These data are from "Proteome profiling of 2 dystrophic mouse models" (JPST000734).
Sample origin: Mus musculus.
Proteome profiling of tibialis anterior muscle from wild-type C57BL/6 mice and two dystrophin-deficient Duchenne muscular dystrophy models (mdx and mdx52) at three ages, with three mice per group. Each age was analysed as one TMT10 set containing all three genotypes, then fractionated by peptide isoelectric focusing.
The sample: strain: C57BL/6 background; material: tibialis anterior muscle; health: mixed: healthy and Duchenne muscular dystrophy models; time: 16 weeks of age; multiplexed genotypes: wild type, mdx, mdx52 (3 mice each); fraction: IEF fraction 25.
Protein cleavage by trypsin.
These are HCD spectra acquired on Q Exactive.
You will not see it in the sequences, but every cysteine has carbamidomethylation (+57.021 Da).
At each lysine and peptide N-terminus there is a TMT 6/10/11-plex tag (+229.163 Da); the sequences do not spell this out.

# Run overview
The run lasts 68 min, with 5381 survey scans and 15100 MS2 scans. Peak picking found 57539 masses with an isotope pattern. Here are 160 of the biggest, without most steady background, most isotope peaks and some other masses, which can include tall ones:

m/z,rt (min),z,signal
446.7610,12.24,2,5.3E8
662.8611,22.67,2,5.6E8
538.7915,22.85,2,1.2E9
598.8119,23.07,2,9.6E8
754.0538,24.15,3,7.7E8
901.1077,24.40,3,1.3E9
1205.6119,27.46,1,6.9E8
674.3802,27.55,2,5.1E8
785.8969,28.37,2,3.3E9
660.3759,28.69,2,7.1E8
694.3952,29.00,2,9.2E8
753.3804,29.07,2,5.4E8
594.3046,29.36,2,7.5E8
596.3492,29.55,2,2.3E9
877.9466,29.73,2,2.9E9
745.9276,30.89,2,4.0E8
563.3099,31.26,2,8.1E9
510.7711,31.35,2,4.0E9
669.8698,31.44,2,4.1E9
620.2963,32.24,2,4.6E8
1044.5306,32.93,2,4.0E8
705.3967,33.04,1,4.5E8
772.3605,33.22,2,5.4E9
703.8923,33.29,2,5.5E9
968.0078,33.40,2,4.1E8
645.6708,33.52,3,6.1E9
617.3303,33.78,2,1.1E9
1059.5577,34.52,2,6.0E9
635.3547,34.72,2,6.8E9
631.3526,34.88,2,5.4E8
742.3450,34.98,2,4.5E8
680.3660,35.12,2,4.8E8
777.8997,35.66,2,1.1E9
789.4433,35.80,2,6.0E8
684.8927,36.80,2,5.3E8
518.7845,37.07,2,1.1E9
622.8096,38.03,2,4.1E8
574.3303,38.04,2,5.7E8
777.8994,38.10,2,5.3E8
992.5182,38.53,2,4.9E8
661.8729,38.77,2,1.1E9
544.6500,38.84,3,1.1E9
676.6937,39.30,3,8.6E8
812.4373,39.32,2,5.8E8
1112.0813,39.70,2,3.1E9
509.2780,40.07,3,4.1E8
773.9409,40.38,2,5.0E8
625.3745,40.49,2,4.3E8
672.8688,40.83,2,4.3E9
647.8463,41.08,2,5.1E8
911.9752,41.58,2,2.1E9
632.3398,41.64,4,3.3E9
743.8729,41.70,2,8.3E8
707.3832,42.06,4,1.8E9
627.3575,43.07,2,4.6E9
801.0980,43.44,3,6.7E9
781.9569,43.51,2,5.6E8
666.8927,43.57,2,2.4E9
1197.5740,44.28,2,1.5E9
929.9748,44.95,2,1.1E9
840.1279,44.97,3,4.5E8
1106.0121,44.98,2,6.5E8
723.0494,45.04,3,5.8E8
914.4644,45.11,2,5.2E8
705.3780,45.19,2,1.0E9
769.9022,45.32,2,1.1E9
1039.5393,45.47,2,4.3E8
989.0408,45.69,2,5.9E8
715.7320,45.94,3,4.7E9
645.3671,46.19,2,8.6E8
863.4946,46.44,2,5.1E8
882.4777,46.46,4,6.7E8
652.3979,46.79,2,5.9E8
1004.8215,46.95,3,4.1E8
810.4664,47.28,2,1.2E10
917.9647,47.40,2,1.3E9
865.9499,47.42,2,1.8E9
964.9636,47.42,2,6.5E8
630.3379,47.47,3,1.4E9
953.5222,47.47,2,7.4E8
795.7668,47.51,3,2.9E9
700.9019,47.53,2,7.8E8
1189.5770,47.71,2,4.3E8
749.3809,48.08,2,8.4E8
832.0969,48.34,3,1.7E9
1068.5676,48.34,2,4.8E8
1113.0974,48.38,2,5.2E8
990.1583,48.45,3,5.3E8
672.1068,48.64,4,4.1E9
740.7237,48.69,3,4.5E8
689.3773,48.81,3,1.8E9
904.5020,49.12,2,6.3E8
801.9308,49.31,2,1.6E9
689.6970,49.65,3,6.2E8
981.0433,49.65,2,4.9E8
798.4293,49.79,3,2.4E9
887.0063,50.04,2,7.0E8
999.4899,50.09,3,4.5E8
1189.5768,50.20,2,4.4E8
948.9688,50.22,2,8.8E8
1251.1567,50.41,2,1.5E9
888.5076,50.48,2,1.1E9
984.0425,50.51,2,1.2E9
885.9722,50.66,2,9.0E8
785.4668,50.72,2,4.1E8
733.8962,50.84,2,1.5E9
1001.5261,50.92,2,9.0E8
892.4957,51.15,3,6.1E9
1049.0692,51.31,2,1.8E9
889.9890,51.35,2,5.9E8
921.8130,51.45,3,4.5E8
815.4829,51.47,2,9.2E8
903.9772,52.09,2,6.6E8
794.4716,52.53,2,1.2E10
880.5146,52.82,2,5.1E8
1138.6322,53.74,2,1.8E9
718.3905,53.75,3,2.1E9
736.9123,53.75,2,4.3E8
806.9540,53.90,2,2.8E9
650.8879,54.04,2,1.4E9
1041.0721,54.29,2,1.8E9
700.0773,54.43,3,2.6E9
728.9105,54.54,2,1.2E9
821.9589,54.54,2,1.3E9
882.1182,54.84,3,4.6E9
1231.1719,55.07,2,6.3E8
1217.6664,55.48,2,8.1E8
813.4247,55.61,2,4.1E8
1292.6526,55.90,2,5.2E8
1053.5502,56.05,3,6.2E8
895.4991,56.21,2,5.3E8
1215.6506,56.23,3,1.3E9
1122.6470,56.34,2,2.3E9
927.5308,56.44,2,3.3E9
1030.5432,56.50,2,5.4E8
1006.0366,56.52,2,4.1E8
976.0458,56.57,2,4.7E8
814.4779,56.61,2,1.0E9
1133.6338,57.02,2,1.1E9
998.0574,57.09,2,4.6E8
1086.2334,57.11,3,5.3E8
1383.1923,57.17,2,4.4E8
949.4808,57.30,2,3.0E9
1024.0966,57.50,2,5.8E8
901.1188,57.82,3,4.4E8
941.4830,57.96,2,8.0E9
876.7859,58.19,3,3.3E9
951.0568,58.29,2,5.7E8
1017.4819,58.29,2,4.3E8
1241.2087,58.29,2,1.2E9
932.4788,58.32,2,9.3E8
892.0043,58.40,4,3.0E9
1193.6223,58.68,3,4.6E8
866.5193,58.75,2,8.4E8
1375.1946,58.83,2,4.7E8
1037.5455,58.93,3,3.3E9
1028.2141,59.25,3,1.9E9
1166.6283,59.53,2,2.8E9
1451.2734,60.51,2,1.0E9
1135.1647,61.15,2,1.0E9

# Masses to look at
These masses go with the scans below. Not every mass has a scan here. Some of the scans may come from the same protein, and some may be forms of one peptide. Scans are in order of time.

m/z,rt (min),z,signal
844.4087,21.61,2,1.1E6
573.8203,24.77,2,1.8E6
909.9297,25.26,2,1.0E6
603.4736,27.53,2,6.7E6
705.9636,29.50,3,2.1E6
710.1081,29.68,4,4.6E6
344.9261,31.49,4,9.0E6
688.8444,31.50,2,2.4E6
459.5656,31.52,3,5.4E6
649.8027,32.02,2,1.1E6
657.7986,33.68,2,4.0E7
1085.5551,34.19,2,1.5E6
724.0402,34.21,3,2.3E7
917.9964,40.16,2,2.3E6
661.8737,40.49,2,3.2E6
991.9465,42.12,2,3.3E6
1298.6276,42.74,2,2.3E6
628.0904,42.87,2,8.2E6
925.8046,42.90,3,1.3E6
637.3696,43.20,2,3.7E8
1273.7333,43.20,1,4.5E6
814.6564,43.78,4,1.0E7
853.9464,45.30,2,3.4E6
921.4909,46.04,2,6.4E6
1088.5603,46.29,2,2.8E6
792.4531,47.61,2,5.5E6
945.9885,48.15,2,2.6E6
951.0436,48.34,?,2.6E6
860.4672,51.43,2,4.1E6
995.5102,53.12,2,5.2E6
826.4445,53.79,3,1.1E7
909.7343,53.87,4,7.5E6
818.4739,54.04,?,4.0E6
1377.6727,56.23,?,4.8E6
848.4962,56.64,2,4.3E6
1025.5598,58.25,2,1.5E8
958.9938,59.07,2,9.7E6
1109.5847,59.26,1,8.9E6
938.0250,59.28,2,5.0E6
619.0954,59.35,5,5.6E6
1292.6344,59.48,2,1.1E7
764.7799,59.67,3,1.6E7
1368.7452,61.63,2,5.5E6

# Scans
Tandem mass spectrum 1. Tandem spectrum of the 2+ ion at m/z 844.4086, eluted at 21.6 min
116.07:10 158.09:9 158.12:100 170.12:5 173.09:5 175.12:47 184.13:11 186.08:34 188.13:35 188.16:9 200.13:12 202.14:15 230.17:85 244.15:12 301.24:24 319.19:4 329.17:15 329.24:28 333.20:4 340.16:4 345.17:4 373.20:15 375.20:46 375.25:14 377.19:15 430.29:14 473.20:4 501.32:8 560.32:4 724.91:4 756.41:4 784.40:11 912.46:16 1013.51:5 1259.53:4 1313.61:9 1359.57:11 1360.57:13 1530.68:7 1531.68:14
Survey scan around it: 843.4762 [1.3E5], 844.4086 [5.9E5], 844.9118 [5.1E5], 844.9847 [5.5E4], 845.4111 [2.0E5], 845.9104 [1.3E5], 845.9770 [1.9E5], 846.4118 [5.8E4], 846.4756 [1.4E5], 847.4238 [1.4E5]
Fragment annotation: 230.17 (cleaved tag); 175.12 (y1); 375.20 (y3); 329.24 (b1); 301.24 (a1); 912.46 (b7); 430.29 (b2); 1360.57 (y13 13C); 784.40 (b6); 1359.57 (y13); 158.09 (y1-NH3); 1313.61 (b11); 501.32 (b3); 1013.51 (b8); 473.20 (y4-NH3); 756.41 (a6)
Peptide: VTAD[Dehydrated]GEQTGQDAER [leaning, 80%] or VTADGE[Dehydrated]QTGQDAER [doubtful, 5%]
From: Laminin subunit alpha-2 (Lama2, Q60675)

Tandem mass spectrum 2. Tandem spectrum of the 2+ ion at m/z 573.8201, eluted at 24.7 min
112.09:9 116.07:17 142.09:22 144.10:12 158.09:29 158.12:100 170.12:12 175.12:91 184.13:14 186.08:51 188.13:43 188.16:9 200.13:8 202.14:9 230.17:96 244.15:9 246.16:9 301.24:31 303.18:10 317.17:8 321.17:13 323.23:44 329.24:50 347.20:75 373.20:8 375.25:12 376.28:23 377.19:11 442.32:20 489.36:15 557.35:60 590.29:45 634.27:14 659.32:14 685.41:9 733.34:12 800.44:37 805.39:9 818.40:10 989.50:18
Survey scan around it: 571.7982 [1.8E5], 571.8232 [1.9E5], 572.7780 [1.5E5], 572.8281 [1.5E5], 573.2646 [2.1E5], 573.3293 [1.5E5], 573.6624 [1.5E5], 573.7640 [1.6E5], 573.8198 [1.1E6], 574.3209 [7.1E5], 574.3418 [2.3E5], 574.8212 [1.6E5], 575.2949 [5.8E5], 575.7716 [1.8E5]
Fragment annotation: 230.17 (cleaved tag); 175.12 (y1); 347.20 (y3); 557.35 (b3); 329.24 (b1); 590.29 (y5); 800.44 (b5); 301.24 (a1); 158.09 (y1-NH3); 442.32 (b2); 818.40 (y7); 112.09 (R-NH3 immonium); 246.16 (y2); 685.41 (b4)
Peptide: VIDQDTAR [confident, 99%]
From: Cell surface hyaluronidase (Cemip2, Q5FWI3)

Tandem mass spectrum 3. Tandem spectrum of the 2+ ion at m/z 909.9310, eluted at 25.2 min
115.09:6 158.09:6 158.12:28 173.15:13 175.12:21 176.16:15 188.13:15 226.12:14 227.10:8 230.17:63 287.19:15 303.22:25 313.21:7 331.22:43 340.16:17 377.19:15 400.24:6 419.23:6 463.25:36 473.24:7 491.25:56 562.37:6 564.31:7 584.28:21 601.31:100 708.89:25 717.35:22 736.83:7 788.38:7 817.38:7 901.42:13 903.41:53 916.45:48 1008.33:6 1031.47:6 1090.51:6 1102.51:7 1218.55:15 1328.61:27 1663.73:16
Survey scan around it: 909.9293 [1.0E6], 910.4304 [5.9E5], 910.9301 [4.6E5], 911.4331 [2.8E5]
Fragment annotation: 601.31 (y5); 230.17 (cleaved tag); 491.25 (b2); 903.41 (b6); 916.45 (y8); 331.22 (b1); 463.25 (a2); 1328.61 (y12); 303.22 (a1); 717.35 (b4); 175.12 (y1); 584.28 (y5-NH3); 340.16 (int(PQN)); 1218.55 (b9); 226.12 (int(PQ)); 901.42 (parent-NH3++); 227.10 (int(PE)); 788.38 (b5); 473.24 (b2-H2O); 817.38 (y7); 1102.51 (y10); 158.09 (y1-NH3); 1031.47 (y9)
Peptide: TCPEADVSEPQNSR [confident, 99%]
From: Protein phosphatase EYA4 (Eya4, Q9Z191)

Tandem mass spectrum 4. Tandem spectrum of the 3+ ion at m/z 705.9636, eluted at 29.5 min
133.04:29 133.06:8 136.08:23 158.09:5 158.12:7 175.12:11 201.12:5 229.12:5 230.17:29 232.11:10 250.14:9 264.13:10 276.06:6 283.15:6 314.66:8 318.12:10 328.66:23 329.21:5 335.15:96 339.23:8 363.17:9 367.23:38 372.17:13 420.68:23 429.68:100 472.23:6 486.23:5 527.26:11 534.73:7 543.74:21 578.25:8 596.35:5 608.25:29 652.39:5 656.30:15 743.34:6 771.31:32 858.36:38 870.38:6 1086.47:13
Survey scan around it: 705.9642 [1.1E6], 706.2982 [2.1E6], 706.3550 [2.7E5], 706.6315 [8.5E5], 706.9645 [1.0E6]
Fragment annotation: 429.68 (b5++); 335.15 (y2); 858.36 (b5); 367.23 (b1); 771.31 (y6); 608.25 (y5); 133.04 (C(cam) immonium); 230.17 (cleaved tag); 328.66 (b3++); 136.08 (Y immonium); 420.68 (b5-H2O++); 543.74 (b7++); 656.30 (b3); 372.17 (b4++); 1086.47 (b7); 527.26 (b2); 175.12 (y1); 318.12 (y2-NH3); 264.13 (b2++); 363.17 (b4-H2O++); 339.23 (a1); 534.73 (b7-H2O++); 276.06 (int(DC)); 743.34 (b4); 870.38 (y7); 201.12 (int(DL-CO)); 229.12 (int(DL)); 158.09 (y1-NH3); 486.23 (b6++)
Peptide: HCESDLDCVYGTDCR [confident, 99%]
From: Divergent protein kinase domain 1A (Dipk1a, Q9D6I7)

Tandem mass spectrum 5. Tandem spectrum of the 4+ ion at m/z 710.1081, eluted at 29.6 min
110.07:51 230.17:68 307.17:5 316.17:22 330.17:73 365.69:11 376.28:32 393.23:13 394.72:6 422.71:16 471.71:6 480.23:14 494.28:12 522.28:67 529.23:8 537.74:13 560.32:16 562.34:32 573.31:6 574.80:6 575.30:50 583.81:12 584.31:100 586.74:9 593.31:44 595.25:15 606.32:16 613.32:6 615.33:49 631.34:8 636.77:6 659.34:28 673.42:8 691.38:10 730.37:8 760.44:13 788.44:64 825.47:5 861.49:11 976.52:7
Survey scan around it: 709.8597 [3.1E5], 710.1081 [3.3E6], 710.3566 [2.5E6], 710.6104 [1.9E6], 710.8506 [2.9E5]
Fragment annotation: 330.17 (b3++); 230.17 (cleaved tag); 522.28 (b2); 788.44 (y5); 110.07 (H immonium); 562.34 (y3); 376.28 (y1); 659.34 (b3); 560.32 (int(KSD)); 422.71 (b5++); 595.25 (b8++); 480.23 (b6++); 537.74 (b7++); 393.23 (b1); 494.28 (a2); 365.69 (b4++); 691.38 (y4); 586.74 (b8-NH3++); 631.34 (a3); 730.37 (b4); 529.23 (b7-NH3++); 394.72 (y5++); 471.71 (b6-NH3++); 636.77 (b9-H2O++)
Peptide: YEHANDDDTSLKSDPEGEK [confident, 99%]
From: Pyridoxal-dependent decarboxylase domain-containing protein 1 (Pdxdc1, Q99K01)

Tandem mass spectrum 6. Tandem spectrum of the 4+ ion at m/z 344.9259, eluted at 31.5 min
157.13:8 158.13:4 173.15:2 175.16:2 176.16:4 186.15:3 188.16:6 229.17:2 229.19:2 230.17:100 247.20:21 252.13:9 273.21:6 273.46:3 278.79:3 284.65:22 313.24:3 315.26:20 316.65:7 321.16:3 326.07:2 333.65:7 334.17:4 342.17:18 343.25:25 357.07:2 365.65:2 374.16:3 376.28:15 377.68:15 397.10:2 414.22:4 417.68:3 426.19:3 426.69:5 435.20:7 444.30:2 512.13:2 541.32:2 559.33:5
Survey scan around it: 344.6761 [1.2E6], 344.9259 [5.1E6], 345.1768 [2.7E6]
Fragment annotation: 230.17 (cleaved tag); 343.25 (b1); 315.26 (a1); 342.17 (y4-CH4SO++); 376.28 (y1); 559.33 (b3); 374.16 (y4++); 365.65 (y4-NH3++); 444.30 (b2); 541.32 (b3-H2O)
Peptide: LTDADAM[Oxidation]K, carrying a calcium ion in place of two protons (+37.947 Da) at an undetermined site [fairly confident, 90%]
From: ATP synthase F(1) complex subunit alpha, mitochondrial (Atp5f1a, Q03265)

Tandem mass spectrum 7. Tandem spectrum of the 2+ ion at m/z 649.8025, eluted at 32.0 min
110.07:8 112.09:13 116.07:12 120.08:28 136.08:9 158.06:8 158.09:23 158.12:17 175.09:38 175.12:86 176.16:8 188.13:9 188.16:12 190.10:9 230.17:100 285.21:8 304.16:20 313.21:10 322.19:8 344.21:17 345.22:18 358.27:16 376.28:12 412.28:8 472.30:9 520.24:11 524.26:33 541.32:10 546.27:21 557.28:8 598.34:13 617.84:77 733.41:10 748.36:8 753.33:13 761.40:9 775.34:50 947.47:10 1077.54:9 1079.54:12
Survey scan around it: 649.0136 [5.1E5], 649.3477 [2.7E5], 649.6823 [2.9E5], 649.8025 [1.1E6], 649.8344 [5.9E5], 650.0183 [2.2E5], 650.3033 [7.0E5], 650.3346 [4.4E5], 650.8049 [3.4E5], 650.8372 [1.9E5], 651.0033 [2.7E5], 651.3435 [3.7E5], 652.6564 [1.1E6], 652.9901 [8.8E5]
Fragment annotation: 230.17 (cleaved tag); 175.12 (y1); 775.34 (b5); 524.26 (y3); 120.08 (F immonium); 158.09 (y1-NH3); 546.27 (b3); 344.21 (b1); 753.33 (y5); 112.09 (R-NH3 immonium); 322.19 (y2)
Peptide: NSDNDW[Oxidation]FR [fairly confident, 90%]
From: Ubiquitin-fold modifier-conjugating enzyme 1 (Ufc1, Q9CR09)

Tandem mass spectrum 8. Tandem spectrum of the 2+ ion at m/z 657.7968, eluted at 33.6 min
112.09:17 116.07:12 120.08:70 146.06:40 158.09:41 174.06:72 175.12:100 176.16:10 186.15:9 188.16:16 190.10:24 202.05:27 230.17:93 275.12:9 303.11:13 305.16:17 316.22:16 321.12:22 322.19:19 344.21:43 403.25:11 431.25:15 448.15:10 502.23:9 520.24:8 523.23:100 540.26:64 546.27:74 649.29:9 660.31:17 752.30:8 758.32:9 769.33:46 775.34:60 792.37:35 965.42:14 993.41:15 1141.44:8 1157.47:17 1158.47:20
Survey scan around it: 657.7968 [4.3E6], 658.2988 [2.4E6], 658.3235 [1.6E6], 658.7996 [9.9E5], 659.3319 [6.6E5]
Compared with scan 7, this peptide measures about 15.99 Da heavier. Shared peaks include that scan's b1, b3, b5, y1 and y2. Moved by the same mass: that scan's y3 to 540.26, y5 to 769.33.
Fragment annotation: 523.23 (y3-NH3); 175.12 (y1); 230.17 (cleaved tag); 546.27 (b3); 120.08 (F immonium); 540.26 (y3); 775.34 (b5); 769.33 (y5); 344.21 (b1); 158.09 (y1-NH3); 322.19 (y2); 305.16 (y2-NH3); 112.09 (R-NH3 immonium); 660.31 (b4); 316.22 (a1); 431.25 (b2); 993.41 (b6); 965.42 (a6); 403.25 (a2); 448.15 (int(NDW[Dioxidation])); 649.29 (parent-NH3++); 758.32 (b5-NH3); 752.30 (y5-NH3)
Peptide: NSDNDW[Dioxidation]FR [fairly confident, 90%]
From: Ubiquitin-fold modifier-conjugating enzyme 1 (Ufc1, Q9CR09)

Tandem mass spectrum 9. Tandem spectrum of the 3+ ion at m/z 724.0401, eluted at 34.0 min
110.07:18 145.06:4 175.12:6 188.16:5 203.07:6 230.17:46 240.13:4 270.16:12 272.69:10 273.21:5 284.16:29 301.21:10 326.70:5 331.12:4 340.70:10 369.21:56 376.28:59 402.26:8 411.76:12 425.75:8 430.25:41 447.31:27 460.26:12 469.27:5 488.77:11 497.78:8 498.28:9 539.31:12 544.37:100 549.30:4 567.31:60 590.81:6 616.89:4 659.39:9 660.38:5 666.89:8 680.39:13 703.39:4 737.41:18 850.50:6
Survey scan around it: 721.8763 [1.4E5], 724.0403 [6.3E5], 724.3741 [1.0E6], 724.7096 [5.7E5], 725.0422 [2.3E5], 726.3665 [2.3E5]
Fragment annotation: 544.37 (y3); 567.31 (b3); 376.28 (y1); 369.21 (b5++); 230.17 (cleaved tag); 430.25 (b2); 284.16 (b3++); 447.31 (y2); 737.41 (b5); 110.07 (H immonium); 680.39 (b4); 539.31 (a3); 460.26 (b7-H2O++); 488.77 (b8-H2O++); 340.70 (b4++); 272.69 (y3++); 301.21 (b1); 659.39 (y4); 498.28 (b8++ 13C); 425.75 (b6++); 402.26 (a2); 497.78 (b8++); 850.50 (b6); 203.07 (int(DS)); 590.81 (b10++); 273.21 (a1); 469.27 (b7++); 331.12 (int(SGAD)); 549.30 (b3-H2O); 145.06 (int(SG))
Peptide: AEHLGLSGADSDEDPAK [confident, 99%]
From: Protein cordon-bleu (Cobl, Q5NBX1)

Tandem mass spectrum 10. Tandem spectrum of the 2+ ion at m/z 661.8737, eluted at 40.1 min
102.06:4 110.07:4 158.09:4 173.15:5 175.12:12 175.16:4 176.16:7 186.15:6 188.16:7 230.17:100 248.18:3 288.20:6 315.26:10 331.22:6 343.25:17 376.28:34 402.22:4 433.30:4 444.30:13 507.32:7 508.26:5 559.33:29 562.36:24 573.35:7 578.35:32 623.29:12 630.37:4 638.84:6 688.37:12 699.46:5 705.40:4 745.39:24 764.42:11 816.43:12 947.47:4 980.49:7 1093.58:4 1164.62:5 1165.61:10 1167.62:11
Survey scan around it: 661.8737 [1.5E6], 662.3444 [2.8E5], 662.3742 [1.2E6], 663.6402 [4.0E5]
Relative to scan 6, this peptide measures about 53.94 Da lighter. Shared peaks include scan 6's b1, b2, b3 and y1.
Fragment annotation: 230.17 (cleaved tag); 376.28 (y1); 578.35 (y3); 559.33 (b3); 745.39 (b5); 343.25 (b1); 444.30 (b2); 816.43 (b6); 764.42 (y5); 315.26 (a1); 507.32 (y2); 980.49 (y7); 630.37 (b4); 947.47 (b7)
Peptide: LTDADAMK [confident, 99%]
From: ATP synthase F(1) complex subunit alpha, mitochondrial (Atp5f1a, Q03265)

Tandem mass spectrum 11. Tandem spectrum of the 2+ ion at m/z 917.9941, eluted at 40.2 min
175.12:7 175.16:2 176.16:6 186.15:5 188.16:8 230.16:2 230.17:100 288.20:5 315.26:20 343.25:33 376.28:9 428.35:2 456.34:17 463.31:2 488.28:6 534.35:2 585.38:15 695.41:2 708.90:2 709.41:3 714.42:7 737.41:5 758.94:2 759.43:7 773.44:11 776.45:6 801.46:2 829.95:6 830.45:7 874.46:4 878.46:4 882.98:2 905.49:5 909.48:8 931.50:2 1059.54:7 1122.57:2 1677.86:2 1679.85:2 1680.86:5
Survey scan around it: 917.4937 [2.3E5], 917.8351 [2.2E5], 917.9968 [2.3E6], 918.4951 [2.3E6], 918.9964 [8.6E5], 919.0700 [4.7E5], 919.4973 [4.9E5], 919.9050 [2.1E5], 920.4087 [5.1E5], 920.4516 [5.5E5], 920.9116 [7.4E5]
Fragment annotation: 230.17 (cleaved tag); 343.25 (b1); 315.26 (a1); 456.34 (b2); 585.38 (b3); 909.48 (parent-NH3++); 830.45 (b11++ 13C); 714.42 (b4); 1059.54 (b7); 829.95 (b11++); 776.45 (y6); 737.41 (b9++); 905.49 (y7); 709.41 (b8++ 13C); 801.46 (b5); 708.90 (b8++); 428.35 (a2)
Peptide: LLEESEEKGANSA [confident, 99%]
From: MCG1034862 (Pigbos1, A0A5F8MPY0)

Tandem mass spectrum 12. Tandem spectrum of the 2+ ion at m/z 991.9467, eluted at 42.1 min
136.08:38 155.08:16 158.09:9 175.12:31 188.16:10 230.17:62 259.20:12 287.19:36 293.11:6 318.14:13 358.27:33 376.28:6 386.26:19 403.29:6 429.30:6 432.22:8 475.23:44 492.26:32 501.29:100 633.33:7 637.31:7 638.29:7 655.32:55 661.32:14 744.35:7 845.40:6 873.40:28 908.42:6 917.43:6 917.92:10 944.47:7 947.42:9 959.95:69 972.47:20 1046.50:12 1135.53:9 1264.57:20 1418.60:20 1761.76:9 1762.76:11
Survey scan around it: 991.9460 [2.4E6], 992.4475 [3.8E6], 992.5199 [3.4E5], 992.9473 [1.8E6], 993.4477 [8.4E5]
Fragment annotation: 501.29 (b3); 959.95 (parent-CH4SO++); 230.17 (cleaved tag); 655.32 (y5); 475.23 (y4-NH3); 136.08 (Y immonium); 287.19 (b1); 358.27 (a2); 492.26 (y4); 175.12 (y1); 873.40 (b6-CH4SO); 1264.57 (b9-CH4SO); 972.47 (b7-CH4SO); 1418.60 (y11-CH4SO); 386.26 (b2); 155.08 (int(PG)); 661.32 (b4); 318.14 (int(YPG)); 1046.50 (y8); 259.20 (a1); 1135.53 (b8-CH4SO); 158.09 (y1-NH3); 947.42 (y7); 744.35 (b5-CH4SO); 638.29 (y5-NH3); 633.33 (a4); 293.11 (int(YE))
Peptide: GVDCM[Oxidation]EVYEYPGYR [confident, 99%]
From: Thrombospondin-3 (Thbs3, Q05895)

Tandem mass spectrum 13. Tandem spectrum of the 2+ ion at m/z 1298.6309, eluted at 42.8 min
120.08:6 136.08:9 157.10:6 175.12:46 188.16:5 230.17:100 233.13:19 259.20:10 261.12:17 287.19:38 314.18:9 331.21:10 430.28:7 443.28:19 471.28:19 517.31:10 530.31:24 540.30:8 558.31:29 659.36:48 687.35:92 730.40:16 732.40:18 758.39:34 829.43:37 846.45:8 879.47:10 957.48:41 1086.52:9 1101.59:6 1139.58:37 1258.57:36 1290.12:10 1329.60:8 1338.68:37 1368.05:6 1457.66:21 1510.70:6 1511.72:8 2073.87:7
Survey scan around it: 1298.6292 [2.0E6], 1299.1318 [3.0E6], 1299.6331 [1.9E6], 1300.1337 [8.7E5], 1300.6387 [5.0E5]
Fragment annotation: 230.17 (cleaved tag); 687.35 (b5); 659.36 (a5); 175.12 (y1); 957.48 (b8); 287.19 (b1); 1139.58 (y10); 1338.68 (y12); 829.43 (b7); 1258.57 (b11); 758.39 (b6); 558.31 (b4); 530.31 (a4); 1457.66 (b13); 471.28 (b3); 233.13 (int(PY-CO)); 443.28 (a3); 732.40 (y7); 261.12 (int(PY)); 730.40 (a6); 331.21 (y3); 517.31 (y5); 1290.12 (parent-NH3++); 259.20 (a1); 879.47 (y8); 314.18 (y3-NH3); 1086.52 (b9); 136.08 (Y immonium); 540.30 (b4-H2O); 1329.60 (b12); 430.28 (y4); 157.10 (int(VG)); 120.08 (F immonium)
Peptide: GPSSEAAQEGDAQPYFSQSVGVR [confident, 99%]
From: Protein transport protein Sec16A (Sec16a, E9QAT4)

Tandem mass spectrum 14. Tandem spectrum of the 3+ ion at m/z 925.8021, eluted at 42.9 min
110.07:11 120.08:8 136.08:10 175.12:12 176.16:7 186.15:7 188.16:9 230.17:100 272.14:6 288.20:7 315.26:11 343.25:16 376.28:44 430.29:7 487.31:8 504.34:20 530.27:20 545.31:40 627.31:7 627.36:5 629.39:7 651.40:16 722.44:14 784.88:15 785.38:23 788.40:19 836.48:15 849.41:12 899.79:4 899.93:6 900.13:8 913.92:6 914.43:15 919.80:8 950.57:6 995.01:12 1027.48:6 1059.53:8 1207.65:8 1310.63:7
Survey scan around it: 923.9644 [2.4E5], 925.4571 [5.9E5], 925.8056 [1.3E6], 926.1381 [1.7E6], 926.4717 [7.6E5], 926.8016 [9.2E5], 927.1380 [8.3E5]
Fragment annotation: 230.17 (cleaved tag); 376.28 (y1); 545.31 (b3); 785.38 (b12++ 13C); 530.27 (b7++); 504.34 (y2); 788.40 (b5); 651.40 (y3); 343.25 (b1); 784.88 (b12++); 836.48 (y5); 722.44 (y4); 849.41 (b13++); 110.07 (H immonium); 315.26 (a1); 919.80 (parent-H2O+++); 487.31 (y2-NH3); 120.08 (F immonium); 1207.65 (y8); 1059.53 (b7); 627.31 (b9++); 430.29 (b2); 913.92 (b14++); 1027.48 (b16++); 272.14 (int(DR))
Peptide: LSDQDRDHGLSDEELNAFQK [confident, 99%]
From: Mitochondrial Rho GTPase 2 (Rhot2, Q8JZN7)

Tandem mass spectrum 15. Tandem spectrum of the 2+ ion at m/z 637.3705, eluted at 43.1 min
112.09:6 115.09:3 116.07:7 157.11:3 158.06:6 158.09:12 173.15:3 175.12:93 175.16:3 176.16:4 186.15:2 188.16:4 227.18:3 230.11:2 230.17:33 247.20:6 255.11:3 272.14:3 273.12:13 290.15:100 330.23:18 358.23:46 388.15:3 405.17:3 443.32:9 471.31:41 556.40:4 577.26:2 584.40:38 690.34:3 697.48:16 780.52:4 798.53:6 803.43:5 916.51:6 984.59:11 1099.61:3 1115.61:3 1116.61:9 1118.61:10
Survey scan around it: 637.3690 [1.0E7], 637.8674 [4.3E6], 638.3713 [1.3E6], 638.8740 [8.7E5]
Fragment annotation: 290.15 (y2); 175.12 (y1); 358.23 (b1); 471.31 (b2); 584.40 (b3); 230.17 (cleaved tag); 330.23 (a1); 697.48 (b4); 273.12 (y2-NH3); 158.09 (y1-NH3); 984.59 (b7); 443.32 (a2); 916.51 (y8); 798.53 (b5); 112.09 (R-NH3 immonium); 803.43 (y7); 556.40 (a3); 780.52 (b5-H2O); 227.18 (int(LL)); 690.34 (y6); 1099.61 (b8); 388.15 (y3-NH3); 157.11 (y1-H2O); 405.17 (y3); 272.14 (y2-H2O); 577.26 (y5)
Peptide: QLLLTADDR [confident, 99%]
From: Fructose-bisphosphate aldolase A (Aldoa, P05064)

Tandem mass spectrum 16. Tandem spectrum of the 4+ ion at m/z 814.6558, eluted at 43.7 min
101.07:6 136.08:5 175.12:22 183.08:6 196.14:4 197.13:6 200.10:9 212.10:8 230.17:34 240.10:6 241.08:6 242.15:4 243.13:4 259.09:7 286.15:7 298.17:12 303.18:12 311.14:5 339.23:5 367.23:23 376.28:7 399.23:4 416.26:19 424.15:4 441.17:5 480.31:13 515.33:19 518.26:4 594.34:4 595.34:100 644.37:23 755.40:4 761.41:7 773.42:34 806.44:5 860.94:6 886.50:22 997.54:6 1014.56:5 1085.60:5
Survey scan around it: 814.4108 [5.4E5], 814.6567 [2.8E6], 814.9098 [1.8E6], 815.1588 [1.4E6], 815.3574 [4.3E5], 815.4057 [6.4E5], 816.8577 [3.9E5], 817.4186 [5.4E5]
Fragment annotation: 595.34 (b3); 230.17 (cleaved tag); 773.42 (y6); 367.23 (b1); 644.37 (y5); 886.50 (y7); 175.12 (y1); 515.33 (y4); 416.26 (y3); 480.31 (b2); 303.18 (y2); 298.17 (b3++); 200.10 (int(QA)); 212.10 (int(PN)); 286.15 (y2-NH3); 761.41 (b9++); 259.09 (int(EE)); 241.08 (int(EE-H2O)); 997.54 (y8-NH3); 101.07 (Q immonium); 339.23 (a1); 1014.56 (y8); 1085.60 (y9); 441.17 (int(DPNN)); 806.44 (b5); 399.23 (y3-NH3); 755.40 (y6-H2O); 518.26 (b7++); 242.15 (int(QI)); 243.13 (int(IE))
Peptide: HLDPNNDEKM[Oxidation]DEEQAQIEEVLQR at M+1 [confident, 98%]
From: Utrophin (Utrn, E9Q6R7)

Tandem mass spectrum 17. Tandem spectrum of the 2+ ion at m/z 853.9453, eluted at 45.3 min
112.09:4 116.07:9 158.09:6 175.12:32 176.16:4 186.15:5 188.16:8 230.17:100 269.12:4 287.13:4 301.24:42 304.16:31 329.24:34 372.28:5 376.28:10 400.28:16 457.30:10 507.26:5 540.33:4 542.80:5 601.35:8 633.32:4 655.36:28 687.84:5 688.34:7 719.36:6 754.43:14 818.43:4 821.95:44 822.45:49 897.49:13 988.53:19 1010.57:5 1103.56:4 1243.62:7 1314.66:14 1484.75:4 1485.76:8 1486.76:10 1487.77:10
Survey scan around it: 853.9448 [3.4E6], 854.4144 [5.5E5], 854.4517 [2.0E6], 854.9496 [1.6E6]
Fragment annotation: 230.17 (cleaved tag); 822.45 (parent-CH4SO++ 13C); 821.95 (parent-CH4SO++); 301.24 (a1); 329.24 (b1); 175.12 (y1); 304.16 (y2); 655.36 (b5-CH4SO); 988.53 (y8); 400.28 (b2); 754.43 (b6-CH4SO); 1314.66 (y12-CH4SO); 897.49 (b7-CH4SO); 457.30 (b3); 1243.62 (y11-CH4SO); 158.09 (y1-NH3); 719.36 (b5); 1010.57 (b8-CH4SO); 372.28 (a2); 540.33 (b4-CH4SO); 1103.56 (y9); 112.09 (R-NH3 immonium); 818.43 (b6); 287.13 (y2-NH3); 633.32 (y5)
Peptide: VAGM[Oxidation]DVE[Methyl]LTVEER [leaning, 70%] or VAGM[Oxidation]DVELTVE[Methyl]ER [doubtful, 15%]
From: 14-3-3 protein epsilon (Ywhae, P62259)

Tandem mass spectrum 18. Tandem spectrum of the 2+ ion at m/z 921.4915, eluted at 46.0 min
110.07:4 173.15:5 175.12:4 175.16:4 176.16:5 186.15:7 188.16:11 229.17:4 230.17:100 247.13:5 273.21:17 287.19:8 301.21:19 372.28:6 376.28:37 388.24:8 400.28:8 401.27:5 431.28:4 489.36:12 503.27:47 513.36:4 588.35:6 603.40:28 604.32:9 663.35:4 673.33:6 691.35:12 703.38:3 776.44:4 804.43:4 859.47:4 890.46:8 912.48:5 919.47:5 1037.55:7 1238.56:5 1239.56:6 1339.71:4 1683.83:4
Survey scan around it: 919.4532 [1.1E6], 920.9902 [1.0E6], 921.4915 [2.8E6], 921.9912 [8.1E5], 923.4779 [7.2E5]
Fragment annotation: 230.17 (cleaved tag); 503.27 (b3); 376.28 (y1); 301.21 (b1); 273.21 (a1); 691.35 (b5); 604.32 (b4); 388.24 (a2); 673.33 (b5-H2O); 912.48 (parent-H2O++); 1339.71 (y10); 663.35 (a5)
Peptide: AN[Deamidated]STSNFSQALDK [leaning, 80%] or ASN[Deamidated]TSNFSQALDK [doubtful, 5%]
From: Protein cordon-bleu (Cobl, Q5NBX1), if the peptide is right

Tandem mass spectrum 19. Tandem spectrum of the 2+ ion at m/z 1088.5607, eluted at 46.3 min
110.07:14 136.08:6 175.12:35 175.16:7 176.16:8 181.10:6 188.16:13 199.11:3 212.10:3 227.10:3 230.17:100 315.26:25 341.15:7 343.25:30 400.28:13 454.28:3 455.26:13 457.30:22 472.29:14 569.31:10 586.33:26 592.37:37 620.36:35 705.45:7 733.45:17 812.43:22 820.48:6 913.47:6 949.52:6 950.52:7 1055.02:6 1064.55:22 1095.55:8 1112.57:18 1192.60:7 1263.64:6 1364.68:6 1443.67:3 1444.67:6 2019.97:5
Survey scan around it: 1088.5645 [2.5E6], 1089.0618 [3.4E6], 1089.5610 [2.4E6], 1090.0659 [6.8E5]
Fragment annotation: 230.17 (cleaved tag); 592.37 (a4); 175.12 (y1); 620.36 (b4); 343.25 (b1); 586.33 (y5); 315.26 (a1); 1064.55 (b8); 812.43 (y7); 457.30 (b3); 1112.57 (y10); 733.45 (b5); 472.29 (y4); 400.28 (b2); 455.26 (y4-NH3); 569.31 (y5-NH3); 1095.55 (y10-NH3); 1192.60 (b9); 341.15 (int(PEN)); 950.52 (b7 13C); 705.45 (a5); 1364.68 (b11); 181.10 (int(TP-H2O)); 1263.64 (b10); 949.52 (b7); 820.48 (b6); 1444.67 (y13 13C); 136.08 (Y immonium); 913.47 (y8); 227.10 (int(PE)); 1443.67 (y13); 454.28 (y4-H2O); 199.11 (int(TP)); 212.10 (int(NP))
Peptide: LGGYLSEDQATPENPTVR [confident, 99%]
From: DnaJ heat shock protein family (Hsp40) member C13 (Dnajc13, D4AFX7)

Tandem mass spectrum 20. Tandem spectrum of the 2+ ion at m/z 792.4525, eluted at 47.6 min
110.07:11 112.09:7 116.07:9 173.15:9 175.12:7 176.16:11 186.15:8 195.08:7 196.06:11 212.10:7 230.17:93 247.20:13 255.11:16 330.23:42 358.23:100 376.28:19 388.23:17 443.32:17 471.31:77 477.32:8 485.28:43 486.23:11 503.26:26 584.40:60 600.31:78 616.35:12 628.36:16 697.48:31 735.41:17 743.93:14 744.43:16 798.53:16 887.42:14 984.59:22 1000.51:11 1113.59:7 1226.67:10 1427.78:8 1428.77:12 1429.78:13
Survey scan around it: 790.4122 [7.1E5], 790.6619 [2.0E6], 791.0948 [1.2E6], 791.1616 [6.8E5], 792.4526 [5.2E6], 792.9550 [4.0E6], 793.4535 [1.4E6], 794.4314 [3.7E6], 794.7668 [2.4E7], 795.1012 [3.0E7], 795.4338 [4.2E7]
Compared with scan 15, the neutral mass is about 310.16 Da heavier. Recurring here: scan 15's b1, b2, b3, b4, b5 and b7. Shifted by that mass: that scan's y1 to 485.28 (y4 here), y2 to 600.31 (y5 here), y5 to 887.42 (y8 here), y6 to 1000.51 (y9 here), y7 to 1113.59 (y10 here).
Fragment annotation: 358.23 (b1); 230.17 (cleaved tag); 600.31 (y5); 471.31 (b2); 584.40 (b3); 485.28 (y4); 330.23 (a1); 697.48 (b4); 984.59 (b7); 443.32 (a2); 628.36 (b9++); 798.53 (b5); 887.42 (y8); 1000.51 (y9); 486.23 (int(DDRV)); 1226.67 (y11); 116.07 (y1); 1113.59 (y10); 112.09 (R-NH3 immonium); 212.10 (y2-H2O)
Peptide: QLLLTADDRVNP [confident, 99%]
From: Fructose-bisphosphate aldolase A (Aldoa, P05064)

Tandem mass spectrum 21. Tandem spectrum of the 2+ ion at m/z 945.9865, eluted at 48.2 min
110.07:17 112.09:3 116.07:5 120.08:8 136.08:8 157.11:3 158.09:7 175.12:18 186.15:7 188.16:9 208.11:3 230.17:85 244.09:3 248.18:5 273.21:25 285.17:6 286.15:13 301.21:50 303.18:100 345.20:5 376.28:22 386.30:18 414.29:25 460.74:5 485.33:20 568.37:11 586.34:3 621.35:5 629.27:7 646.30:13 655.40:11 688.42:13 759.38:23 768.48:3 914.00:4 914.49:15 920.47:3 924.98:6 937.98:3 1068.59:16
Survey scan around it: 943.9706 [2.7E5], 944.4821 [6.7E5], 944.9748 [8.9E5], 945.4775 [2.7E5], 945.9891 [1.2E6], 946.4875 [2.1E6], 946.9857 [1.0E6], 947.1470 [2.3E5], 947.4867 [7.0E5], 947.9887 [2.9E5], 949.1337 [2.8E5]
Fragment annotation: 303.18 (y2); 230.17 (cleaved tag); 301.21 (b1); 273.21 (a1); 414.29 (b2); 759.38 (y6); 485.33 (b3); 386.30 (a2); 175.12 (y1); 1068.59 (b9-CH4SO); 646.30 (y5); 286.15 (y2-NH3); 568.37 (b4-CH4SO); 655.40 (b5-CH4SO); 158.09 (y1-NH3); 629.27 (y5-NH3); 285.17 (y2-H2O); 768.48 (b6-CH4SO); 244.09 (int(QD)); 157.11 (y1-H2O); 112.09 (R-NH3 immonium)
Peptide: AIAM[Oxidation]SLGQDIPMDQR [confident, 99%]
From: E3 ubiquitin-protein ligase HUWE1 (Huwe1, Q7TMY8)

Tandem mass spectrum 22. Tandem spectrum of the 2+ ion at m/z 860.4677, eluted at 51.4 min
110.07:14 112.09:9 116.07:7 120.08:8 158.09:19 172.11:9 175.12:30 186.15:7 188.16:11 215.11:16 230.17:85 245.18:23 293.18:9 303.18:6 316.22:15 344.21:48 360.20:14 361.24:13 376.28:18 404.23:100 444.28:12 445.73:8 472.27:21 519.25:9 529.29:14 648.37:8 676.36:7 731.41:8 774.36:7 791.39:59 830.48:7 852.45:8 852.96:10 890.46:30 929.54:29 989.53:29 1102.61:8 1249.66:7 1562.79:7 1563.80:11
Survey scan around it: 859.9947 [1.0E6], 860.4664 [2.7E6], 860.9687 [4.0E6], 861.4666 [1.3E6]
Fragment annotation: 404.23 (y4); 230.17 (cleaved tag); 791.39 (b5); 344.21 (b1); 890.46 (b6); 175.12 (y1); 929.54 (y9); 989.53 (b7); 472.27 (b2); 158.09 (y1-NH3); 215.11 (y2-NH3); 316.22 (a1); 529.29 (b3); 444.28 (a2); 112.09 (R-NH3 immonium); 519.25 (y5); 120.08 (F immonium); 648.37 (a4); 1102.61 (b8); 731.41 (y7); 774.36 (b5-NH3); 830.48 (y8); 676.36 (b4); 303.18 (y3)
Peptide: NQGFDVVLVDTAGR [confident, 99%]
From: Signal recognition particle receptor subunit alpha (Srpra, Q9DBG7)

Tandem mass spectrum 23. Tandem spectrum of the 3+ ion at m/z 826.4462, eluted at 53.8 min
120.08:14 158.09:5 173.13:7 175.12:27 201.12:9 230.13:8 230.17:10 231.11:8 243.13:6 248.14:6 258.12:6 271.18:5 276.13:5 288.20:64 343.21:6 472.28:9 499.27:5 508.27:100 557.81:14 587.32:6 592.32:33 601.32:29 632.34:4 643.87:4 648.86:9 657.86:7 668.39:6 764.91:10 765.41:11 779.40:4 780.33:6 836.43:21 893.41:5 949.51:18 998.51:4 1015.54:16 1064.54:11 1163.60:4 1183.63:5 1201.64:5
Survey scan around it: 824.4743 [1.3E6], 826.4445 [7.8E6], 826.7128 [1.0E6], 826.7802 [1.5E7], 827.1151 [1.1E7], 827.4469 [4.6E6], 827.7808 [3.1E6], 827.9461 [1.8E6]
Fragment annotation: 508.27 (b8++); 288.20 (y2); 592.32 (b10-H2O++); 601.32 (b10++); 175.12 (y1); 836.43 (y7); 949.51 (y8); 1015.54 (b8); 557.81 (b9++); 120.08 (F immonium); 1064.54 (y9); 765.41 (b13++ 13C); 764.91 (b13++); 230.17 (cleaved tag); 201.12 (int(SL)); 648.86 (b11-H2O++); 173.13 (int(SL-CO)); 657.86 (b11++); 248.14 (int(FQ-CO)); 668.39 (b4-NH3); 343.21 (b4++); 158.09 (y1-NH3); 1183.63 (b10-H2O); 271.18 (y2-NH3); 499.27 (b8-H2O++); 276.13 (int(FQ)); 1201.64 (b10); 1163.60 (y10); 779.40 (y6); 998.51 (b8-NH3); 632.34 (y5)
Peptide: LRGEAGSDVSLVDLGFQTDLR [confident, 99%]
From: Choline transporter-like protein 2 (Slc44a2, Q8BY89)

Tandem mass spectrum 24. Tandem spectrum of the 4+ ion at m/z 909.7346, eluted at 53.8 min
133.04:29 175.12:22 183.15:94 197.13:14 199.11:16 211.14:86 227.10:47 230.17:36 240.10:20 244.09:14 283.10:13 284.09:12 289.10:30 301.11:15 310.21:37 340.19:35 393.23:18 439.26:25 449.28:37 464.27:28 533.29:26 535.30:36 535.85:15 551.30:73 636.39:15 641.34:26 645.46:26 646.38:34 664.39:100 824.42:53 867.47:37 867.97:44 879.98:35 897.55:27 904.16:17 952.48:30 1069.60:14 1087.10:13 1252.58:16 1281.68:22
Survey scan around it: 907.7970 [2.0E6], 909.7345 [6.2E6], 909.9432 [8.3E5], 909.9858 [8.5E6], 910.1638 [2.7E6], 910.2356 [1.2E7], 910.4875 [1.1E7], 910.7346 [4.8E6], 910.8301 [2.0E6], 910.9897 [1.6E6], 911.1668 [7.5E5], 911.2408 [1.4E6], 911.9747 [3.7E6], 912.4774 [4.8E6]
Fragment annotation: 664.39 (b4); 183.15 (int(PI-CO)); 211.14 (int(PI)); 551.30 (b3); 824.42 (b5); 227.10 (int(EP)); 867.97 (y13++ 13C); 449.28 (y5++); 310.21 (int(IVP)); 867.47 (y13++); 230.17 (cleaved tag); 535.30 (y7++); 340.19 (int(PEI)); 646.38 (b4-H2O); 289.10 (int(CQ)); 952.48 (b6); 133.04 (C(cam) immonium); 464.27 (b2); 897.55 (y5); 645.46 (y3); 533.29 (b3-H2O); 641.34 (y9++); 439.26 (int(PIVE)); 175.12 (y1); 1281.68 (y9); 393.23 (b1); 1252.58 (b9); 199.11 (int(EP-CO)); 636.39 (a4); 301.11 (int(QN[Deamidated]G)); 244.09 (int(QN[Deamidated])); 197.13 (int(VP)); 1069.60 (y7)
Peptide: YASICQQN[Deamidated]GIVPIVEPEILPDGDHDLKR [leaning, 80%]
From: Fructose-bisphosphate aldolase A (Aldoa, P05064) (or a close relative), if the peptide is right

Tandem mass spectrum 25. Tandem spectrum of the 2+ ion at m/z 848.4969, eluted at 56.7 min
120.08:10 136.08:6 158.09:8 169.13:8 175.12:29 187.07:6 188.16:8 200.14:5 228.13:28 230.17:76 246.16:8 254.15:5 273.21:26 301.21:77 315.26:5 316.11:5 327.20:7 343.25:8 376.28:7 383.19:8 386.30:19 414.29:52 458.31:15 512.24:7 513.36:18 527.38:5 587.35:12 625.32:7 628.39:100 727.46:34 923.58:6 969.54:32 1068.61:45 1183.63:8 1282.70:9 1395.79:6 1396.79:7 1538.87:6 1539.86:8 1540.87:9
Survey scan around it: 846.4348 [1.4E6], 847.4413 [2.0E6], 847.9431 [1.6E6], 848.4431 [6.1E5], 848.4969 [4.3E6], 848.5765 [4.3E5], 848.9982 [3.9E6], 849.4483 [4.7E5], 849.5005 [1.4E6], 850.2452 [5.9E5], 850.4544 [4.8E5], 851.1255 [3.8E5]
Fragment annotation: 628.39 (b4); 301.21 (b1); 230.17 (cleaved tag); 414.29 (b2); 1068.61 (y10); 727.46 (b5); 969.54 (y9); 175.12 (y1); 273.21 (a1); 386.30 (a2); 513.36 (b3); 458.31 (y4); 587.35 (y5); 1282.70 (y12); 383.19 (int(PVGE)); 1183.63 (y11); 158.09 (y1-NH3); 625.32 (int(PVGEEL)); 1396.79 (y13 13C); 512.24 (int(PVGEE)); 187.07 (int(GE)); 1395.79 (y13); 923.58 (b7); 316.11 (int(GEE)); 254.15 (int(PVG))
Peptide: AIVDVPVGEELLGR [confident, 99%]
From: ATP synthase F(1) complex subunit alpha, mitochondrial (Atp5f1a, Q03265)

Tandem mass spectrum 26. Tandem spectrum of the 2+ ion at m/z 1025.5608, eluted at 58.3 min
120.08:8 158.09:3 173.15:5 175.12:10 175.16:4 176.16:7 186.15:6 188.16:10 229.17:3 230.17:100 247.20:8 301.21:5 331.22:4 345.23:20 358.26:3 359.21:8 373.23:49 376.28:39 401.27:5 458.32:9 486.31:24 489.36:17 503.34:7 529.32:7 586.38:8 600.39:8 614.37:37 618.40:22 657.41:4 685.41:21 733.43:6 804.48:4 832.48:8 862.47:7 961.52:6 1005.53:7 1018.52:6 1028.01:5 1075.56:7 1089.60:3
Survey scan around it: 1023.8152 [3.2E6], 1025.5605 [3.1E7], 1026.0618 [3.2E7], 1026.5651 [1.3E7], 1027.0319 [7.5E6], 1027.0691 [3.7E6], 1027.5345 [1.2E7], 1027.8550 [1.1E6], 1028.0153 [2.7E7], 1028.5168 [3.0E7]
Fragment annotation: 230.17 (cleaved tag); 373.23 (b1); 376.28 (y1); 614.37 (b3); 486.31 (b2); 618.40 (y3); 685.41 (b4); 345.23 (a1); 489.36 (y2); 458.32 (a2); 120.08 (F immonium); 832.48 (b5); 600.39 (y3-H2O); 586.38 (a3); 862.47 (y5); 1075.56 (b7); 733.43 (y4); 961.52 (b6); 804.48 (a5); 657.41 (a4); 1089.60 (y7); 358.26 (y1-H2O)
Peptide: E[Methyl]LQAFENIEDEIK [fairly confident, 90%]
From: Calsequestrin-1 (Casq1, O09165)

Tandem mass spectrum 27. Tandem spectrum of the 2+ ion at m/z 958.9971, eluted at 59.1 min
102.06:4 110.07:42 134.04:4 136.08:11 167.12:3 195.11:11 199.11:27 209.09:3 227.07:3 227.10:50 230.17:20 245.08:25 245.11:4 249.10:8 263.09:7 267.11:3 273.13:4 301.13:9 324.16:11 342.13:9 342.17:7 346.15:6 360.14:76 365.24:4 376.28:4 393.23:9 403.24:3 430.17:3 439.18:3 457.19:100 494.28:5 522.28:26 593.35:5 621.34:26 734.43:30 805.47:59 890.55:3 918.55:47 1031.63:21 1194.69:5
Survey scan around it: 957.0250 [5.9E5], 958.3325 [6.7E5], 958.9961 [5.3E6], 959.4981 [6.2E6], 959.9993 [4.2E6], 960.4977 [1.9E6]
Fragment annotation: 457.19 (y4); 360.14 (y3); 805.47 (b5); 227.10 (int(EP)); 918.55 (b6); 110.07 (H immonium); 734.43 (b4); 199.11 (int(EP-CO)); 522.28 (b2); 621.34 (b3); 245.08 (y2-H2O); 1031.63 (b7); 230.17 (cleaved tag); 136.08 (Y immonium); 195.11 (int(PP)); 324.16 (int(EPP)); 342.13 (y3-H2O); 301.13 (int(YH)); 393.23 (b1); 249.10 (int(HE-H2O)); 263.09 (y2); 1194.69 (b8); 494.28 (a2); 593.35 (a3); 102.06 (E immonium); 273.13 (int(YH-CO)); 365.24 (a1); 134.04 (y1); 209.09 (int(EP-H2O)); 430.17 (int(YHE)); 267.11 (int(HE)); 439.18 (y4-H2O); 890.55 (a6); 167.12 (int(PP-CO))
Peptide: YEVLALLYHEPPED [confident, 99%]
From: Calsequestrin-1 (Casq1, O09165)

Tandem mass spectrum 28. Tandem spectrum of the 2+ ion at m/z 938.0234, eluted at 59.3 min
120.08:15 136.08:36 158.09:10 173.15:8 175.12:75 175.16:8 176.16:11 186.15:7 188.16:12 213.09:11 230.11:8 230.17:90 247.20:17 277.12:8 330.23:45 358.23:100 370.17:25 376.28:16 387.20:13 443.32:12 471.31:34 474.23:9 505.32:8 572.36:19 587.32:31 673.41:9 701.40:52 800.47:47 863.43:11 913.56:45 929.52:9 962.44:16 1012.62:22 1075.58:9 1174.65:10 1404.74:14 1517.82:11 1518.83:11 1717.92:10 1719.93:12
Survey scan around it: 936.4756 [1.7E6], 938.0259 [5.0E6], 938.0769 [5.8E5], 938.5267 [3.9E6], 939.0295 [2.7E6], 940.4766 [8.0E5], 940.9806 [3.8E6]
Fragment annotation: 358.23 (b1); 230.17 (cleaved tag); 175.12 (y1); 701.40 (b4); 800.47 (b5); 913.56 (b6); 330.23 (a1); 471.31 (b2); 587.32 (y5); 370.17 (y3-NH3); 1012.62 (b7); 572.36 (b3); 120.08 (F immonium); 1404.74 (y12); 387.20 (y3); 443.32 (a2); 863.43 (y7); 1518.83 (y13 13C); 1517.82 (y13); 213.09 (int(PD)); 158.09 (y1-NH3); 1174.65 (y10); 929.52 (parent-NH3++); 1075.58 (y9); 474.23 (y4); 673.41 (a4); 277.12 (int(FE))
Peptide: QLTEVLVFELSPDR [confident, 99%]
From: Exocyst complex component 8 (Exoc8, Q6PGF7)

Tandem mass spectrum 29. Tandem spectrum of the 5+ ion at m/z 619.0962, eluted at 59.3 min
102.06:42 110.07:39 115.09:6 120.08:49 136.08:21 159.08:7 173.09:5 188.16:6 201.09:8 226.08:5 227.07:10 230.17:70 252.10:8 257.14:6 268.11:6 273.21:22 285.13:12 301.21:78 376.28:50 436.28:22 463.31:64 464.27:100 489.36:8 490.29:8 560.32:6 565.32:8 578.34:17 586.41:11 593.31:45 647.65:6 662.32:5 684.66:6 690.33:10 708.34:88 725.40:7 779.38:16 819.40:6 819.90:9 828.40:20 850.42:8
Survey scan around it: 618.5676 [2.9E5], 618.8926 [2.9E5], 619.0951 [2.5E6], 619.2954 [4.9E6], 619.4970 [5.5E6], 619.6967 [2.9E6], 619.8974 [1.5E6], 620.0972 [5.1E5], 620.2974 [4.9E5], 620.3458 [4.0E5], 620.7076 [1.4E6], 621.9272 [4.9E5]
Fragment annotation: 464.27 (b2); 708.34 (b4); 301.21 (b1); 230.17 (cleaved tag); 463.31 (y2); 376.28 (y1); 120.08 (F immonium); 593.31 (b3); 102.06 (E immonium); 110.07 (H immonium); 436.28 (a2); 273.21 (a1); 136.08 (Y immonium); 578.34 (y3); 779.38 (b5); 285.13 (int(FH)); 690.33 (b4-H2O); 565.32 (a3); 850.42 (b6); 725.40 (y4); 257.14 (int(FH-CO)); 560.32 (y3-H2O); 173.09 (int(AT))
Peptide: AYEDAAEEFHPYIPFFATFDSK and a calcium ion in place of two protons (+37.947 Da), position not fixed by the fragments [tentative, 40%]
From: Calsequestrin-1 (Casq1, O09165), if the peptide is right

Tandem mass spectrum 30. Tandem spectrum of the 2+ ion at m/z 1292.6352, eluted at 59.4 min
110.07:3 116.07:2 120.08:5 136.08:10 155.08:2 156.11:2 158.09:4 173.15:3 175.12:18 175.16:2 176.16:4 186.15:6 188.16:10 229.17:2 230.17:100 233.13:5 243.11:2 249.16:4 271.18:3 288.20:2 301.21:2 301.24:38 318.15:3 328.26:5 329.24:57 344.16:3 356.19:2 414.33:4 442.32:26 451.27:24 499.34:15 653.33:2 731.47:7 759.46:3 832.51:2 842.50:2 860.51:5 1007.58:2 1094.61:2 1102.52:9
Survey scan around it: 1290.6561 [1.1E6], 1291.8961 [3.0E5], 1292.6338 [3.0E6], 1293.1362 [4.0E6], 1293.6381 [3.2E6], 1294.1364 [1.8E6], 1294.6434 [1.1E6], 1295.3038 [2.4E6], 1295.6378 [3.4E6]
Fragment annotation: 230.17 (cleaved tag); 329.24 (b1); 301.24 (a1); 442.32 (b2); 451.27 (y3); 175.12 (y1); 499.34 (b3); 136.08 (Y immonium); 1102.52 (y9); 731.47 (a5); 120.08 (F immonium); 860.51 (b6); 414.33 (a2); 158.09 (y1-NH3); 759.46 (b5); 271.18 (y2-NH3); 318.15 (int(GPY)); 1094.61 (b8); 842.50 (b6-H2O); 288.20 (y2); 653.33 (y5); 155.08 (int(GP)); 1007.58 (b7); 832.51 (a6)
Peptide: VLGPYTFSICDTSNFSDYIR [confident, 99%]
From: Ubiquitin-like modifier-activating enzyme 1 (Uba1, Q02053)

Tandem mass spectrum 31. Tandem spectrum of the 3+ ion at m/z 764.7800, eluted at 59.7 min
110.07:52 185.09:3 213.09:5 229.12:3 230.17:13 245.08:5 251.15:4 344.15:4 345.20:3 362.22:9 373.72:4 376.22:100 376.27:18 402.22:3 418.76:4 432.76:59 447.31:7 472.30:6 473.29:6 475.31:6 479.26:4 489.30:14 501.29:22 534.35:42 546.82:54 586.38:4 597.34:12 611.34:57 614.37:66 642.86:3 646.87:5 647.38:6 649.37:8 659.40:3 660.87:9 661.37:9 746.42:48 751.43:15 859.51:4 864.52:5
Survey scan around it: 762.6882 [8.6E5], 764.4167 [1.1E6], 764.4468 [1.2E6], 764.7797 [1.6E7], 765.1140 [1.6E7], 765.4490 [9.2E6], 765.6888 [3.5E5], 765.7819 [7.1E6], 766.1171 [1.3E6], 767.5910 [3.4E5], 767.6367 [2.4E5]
Fragment annotation: 376.22 (b5++); 614.37 (b4); 432.76 (b6++); 611.34 (b9++); 546.82 (b8++); 110.07 (H immonium); 746.42 (y5); 534.35 (y3); 501.29 (b3); 376.27 (y1); 751.43 (b5); 489.30 (b7++); 230.17 (cleaved tag); 597.34 (b4-NH3); 661.37 (b10++ 13C); 660.87 (b10++); 649.37 (y4); 447.31 (y2); 473.29 (a3); 213.09 (int(PD)); 245.08 (int(DE)); 864.52 (b6); 251.15 (int(IH)); 586.38 (a4); 859.51 (y6); 344.15 (int(DEV)); 373.72 (y5++); 479.26 (int(HLID)); 185.09 (int(PD-CO)); 345.20 (b1); 229.12 (int(ID)); 402.22 (b2)
Peptide: N[Deamidated]GVIHLIDEVLIPDSAK [confident, 99%]
From: Periostin (Postn, Q62009)

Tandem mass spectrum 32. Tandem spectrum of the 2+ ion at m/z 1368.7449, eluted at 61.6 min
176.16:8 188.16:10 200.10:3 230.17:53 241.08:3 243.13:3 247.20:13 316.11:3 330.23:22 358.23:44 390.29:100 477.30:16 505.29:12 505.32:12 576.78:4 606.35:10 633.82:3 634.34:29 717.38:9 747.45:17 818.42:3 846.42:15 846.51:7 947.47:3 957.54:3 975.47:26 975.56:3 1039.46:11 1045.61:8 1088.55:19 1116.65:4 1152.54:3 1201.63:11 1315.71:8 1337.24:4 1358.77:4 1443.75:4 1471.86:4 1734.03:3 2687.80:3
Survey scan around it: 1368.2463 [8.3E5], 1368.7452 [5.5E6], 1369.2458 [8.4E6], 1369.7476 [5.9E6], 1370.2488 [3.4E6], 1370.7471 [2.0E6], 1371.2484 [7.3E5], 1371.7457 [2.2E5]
Fragment annotation: nothing assigned
Peptide: no reliable match

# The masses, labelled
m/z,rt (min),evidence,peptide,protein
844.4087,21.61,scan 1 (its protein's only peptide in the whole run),VTAD[Dehydrated]GEQTGQDAER (site uncertain),Lama2 (rests on one peptide)
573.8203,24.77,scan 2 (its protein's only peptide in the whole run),VIDQDTAR,Cemip2 (rests on one peptide)
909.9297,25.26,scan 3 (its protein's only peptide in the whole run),TCPEADVSEPQNSR,Eya4 (rests on one peptide)
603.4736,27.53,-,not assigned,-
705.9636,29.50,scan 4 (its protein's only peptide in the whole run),HCESDLDCVYGTDCR,Dipk1a (rests on one peptide)
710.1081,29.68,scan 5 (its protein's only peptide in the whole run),YEHANDDDTSLKSDPEGEK,Pdxdc1 (rests on one peptide)
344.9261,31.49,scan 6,LTDADAM[Oxidation]K + a calcium ion in place of two protons (+37.947 Da) (site open),Atp5f1a
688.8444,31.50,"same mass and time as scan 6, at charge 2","LTDADAM[Oxidation]K and a calcium ion in place of two protons (+37.947 Da), position not fixed by the fragments",Atp5f1a
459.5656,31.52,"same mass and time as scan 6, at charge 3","LTDADAM[Oxidation]K, carrying a calcium ion in place of two protons (+37.947 Da) at an undetermined site",Atp5f1a
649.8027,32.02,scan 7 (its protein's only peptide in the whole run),NSDNDW[Oxidation]FR,Ufc1 (rests on one peptide)
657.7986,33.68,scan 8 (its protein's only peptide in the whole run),NSDNDW[Dioxidation]FR,Ufc1 (rests on one peptide)
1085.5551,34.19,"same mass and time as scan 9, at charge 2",AEHLGLSGADSDEDPAK,Cobl
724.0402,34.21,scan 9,AEHLGLSGADSDEDPAK,Cobl
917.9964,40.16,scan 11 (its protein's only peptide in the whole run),LLEESEEKGANSA,Pigbos1 (rests on one peptide)
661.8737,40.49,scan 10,LTDADAMK,Atp5f1a
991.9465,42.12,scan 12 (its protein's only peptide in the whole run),GVDCM[Oxidation]EVYEYPGYR,Thbs3 (rests on one peptide)
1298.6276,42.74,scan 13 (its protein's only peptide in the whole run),GPSSEAAQEGDAQPYFSQSVGVR,Sec16a (rests on one peptide)
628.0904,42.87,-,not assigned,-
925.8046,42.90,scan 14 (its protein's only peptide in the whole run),LSDQDRDHGLSDEELNAFQK,Rhot2 (rests on one peptide)
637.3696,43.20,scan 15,QLLLTADDR,Aldoa
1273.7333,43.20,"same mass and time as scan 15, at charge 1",QLLLTADDR,Aldoa
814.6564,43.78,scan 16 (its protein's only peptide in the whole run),HLDPNNDEKM[Oxidation]DEEQAQIEEVLQR at M+1,Utrn (rests on one peptide)
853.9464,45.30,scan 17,VAGM[Oxidation]DVE[Methyl]LTVEER (site uncertain),Ywhae
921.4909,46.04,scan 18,AN[Deamidated]STSNFSQALDK (uncertain),"Cobl, if the peptide is right"
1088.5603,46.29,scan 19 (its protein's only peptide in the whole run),LGGYLSEDQATPENPTVR,Dnajc13 (rests on one peptide)
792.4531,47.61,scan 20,QLLLTADDRVNP,Aldoa
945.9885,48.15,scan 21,AIAM[Oxidation]SLGQDIPMDQR,Huwe1
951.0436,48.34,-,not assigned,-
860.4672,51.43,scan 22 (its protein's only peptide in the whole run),NQGFDVVLVDTAGR,Srpra (rests on one peptide)
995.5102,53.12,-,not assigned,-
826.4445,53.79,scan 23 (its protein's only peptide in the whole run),LRGEAGSDVSLVDLGFQTDLR,Slc44a2 (rests on one peptide)
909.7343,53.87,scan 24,YASICQQN[Deamidated]GIVPIVEPEILPDGDHDLKR (uncertain),"Aldoa (or a close relative), if the peptide is right"
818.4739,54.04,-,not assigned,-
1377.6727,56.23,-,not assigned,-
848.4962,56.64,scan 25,AIVDVPVGEELLGR,Atp5f1a
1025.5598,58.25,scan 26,E[Methyl]LQAFENIEDEIK,Casq1
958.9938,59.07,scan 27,YEVLALLYHEPPED,Casq1
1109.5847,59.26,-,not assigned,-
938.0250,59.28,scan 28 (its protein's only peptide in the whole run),QLTEVLVFELSPDR,Exoc8 (rests on one peptide)
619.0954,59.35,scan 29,AYEDAAEEFHPYIPFFATFDSK with a calcium ion in place of two protons (+37.947 Da) (unlocalised) (only a guess),"Casq1, if the peptide is right"
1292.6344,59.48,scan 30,VLGPYTFSICDTSNFSDYIR,Uba1
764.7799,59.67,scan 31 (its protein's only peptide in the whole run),N[Deamidated]GVIHLIDEVLIPDSAK,Postn (rests on one peptide)
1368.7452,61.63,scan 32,not assigned,-

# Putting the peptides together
- Scans 6, 10 and 25: 2 peptides of ATP synthase F(1) complex subunit alpha, mitochondrial (Atp5f1a, Q03265). These scans cover residues 136-149 and 263-270 of its 553 residues.
- Scans 15 and 20: 2 peptides of Fructose-bisphosphate aldolase A (Aldoa, P05064). These scans cover residues 61-72 of its 364 residues. Scan 24 may belong here too.
- Scans 26 and 27: 2 peptides of Calsequestrin-1 (Casq1, O09165). These scans cover residues 64-77 and 169-181 of its 405 residues. Scan 29 may belong here too.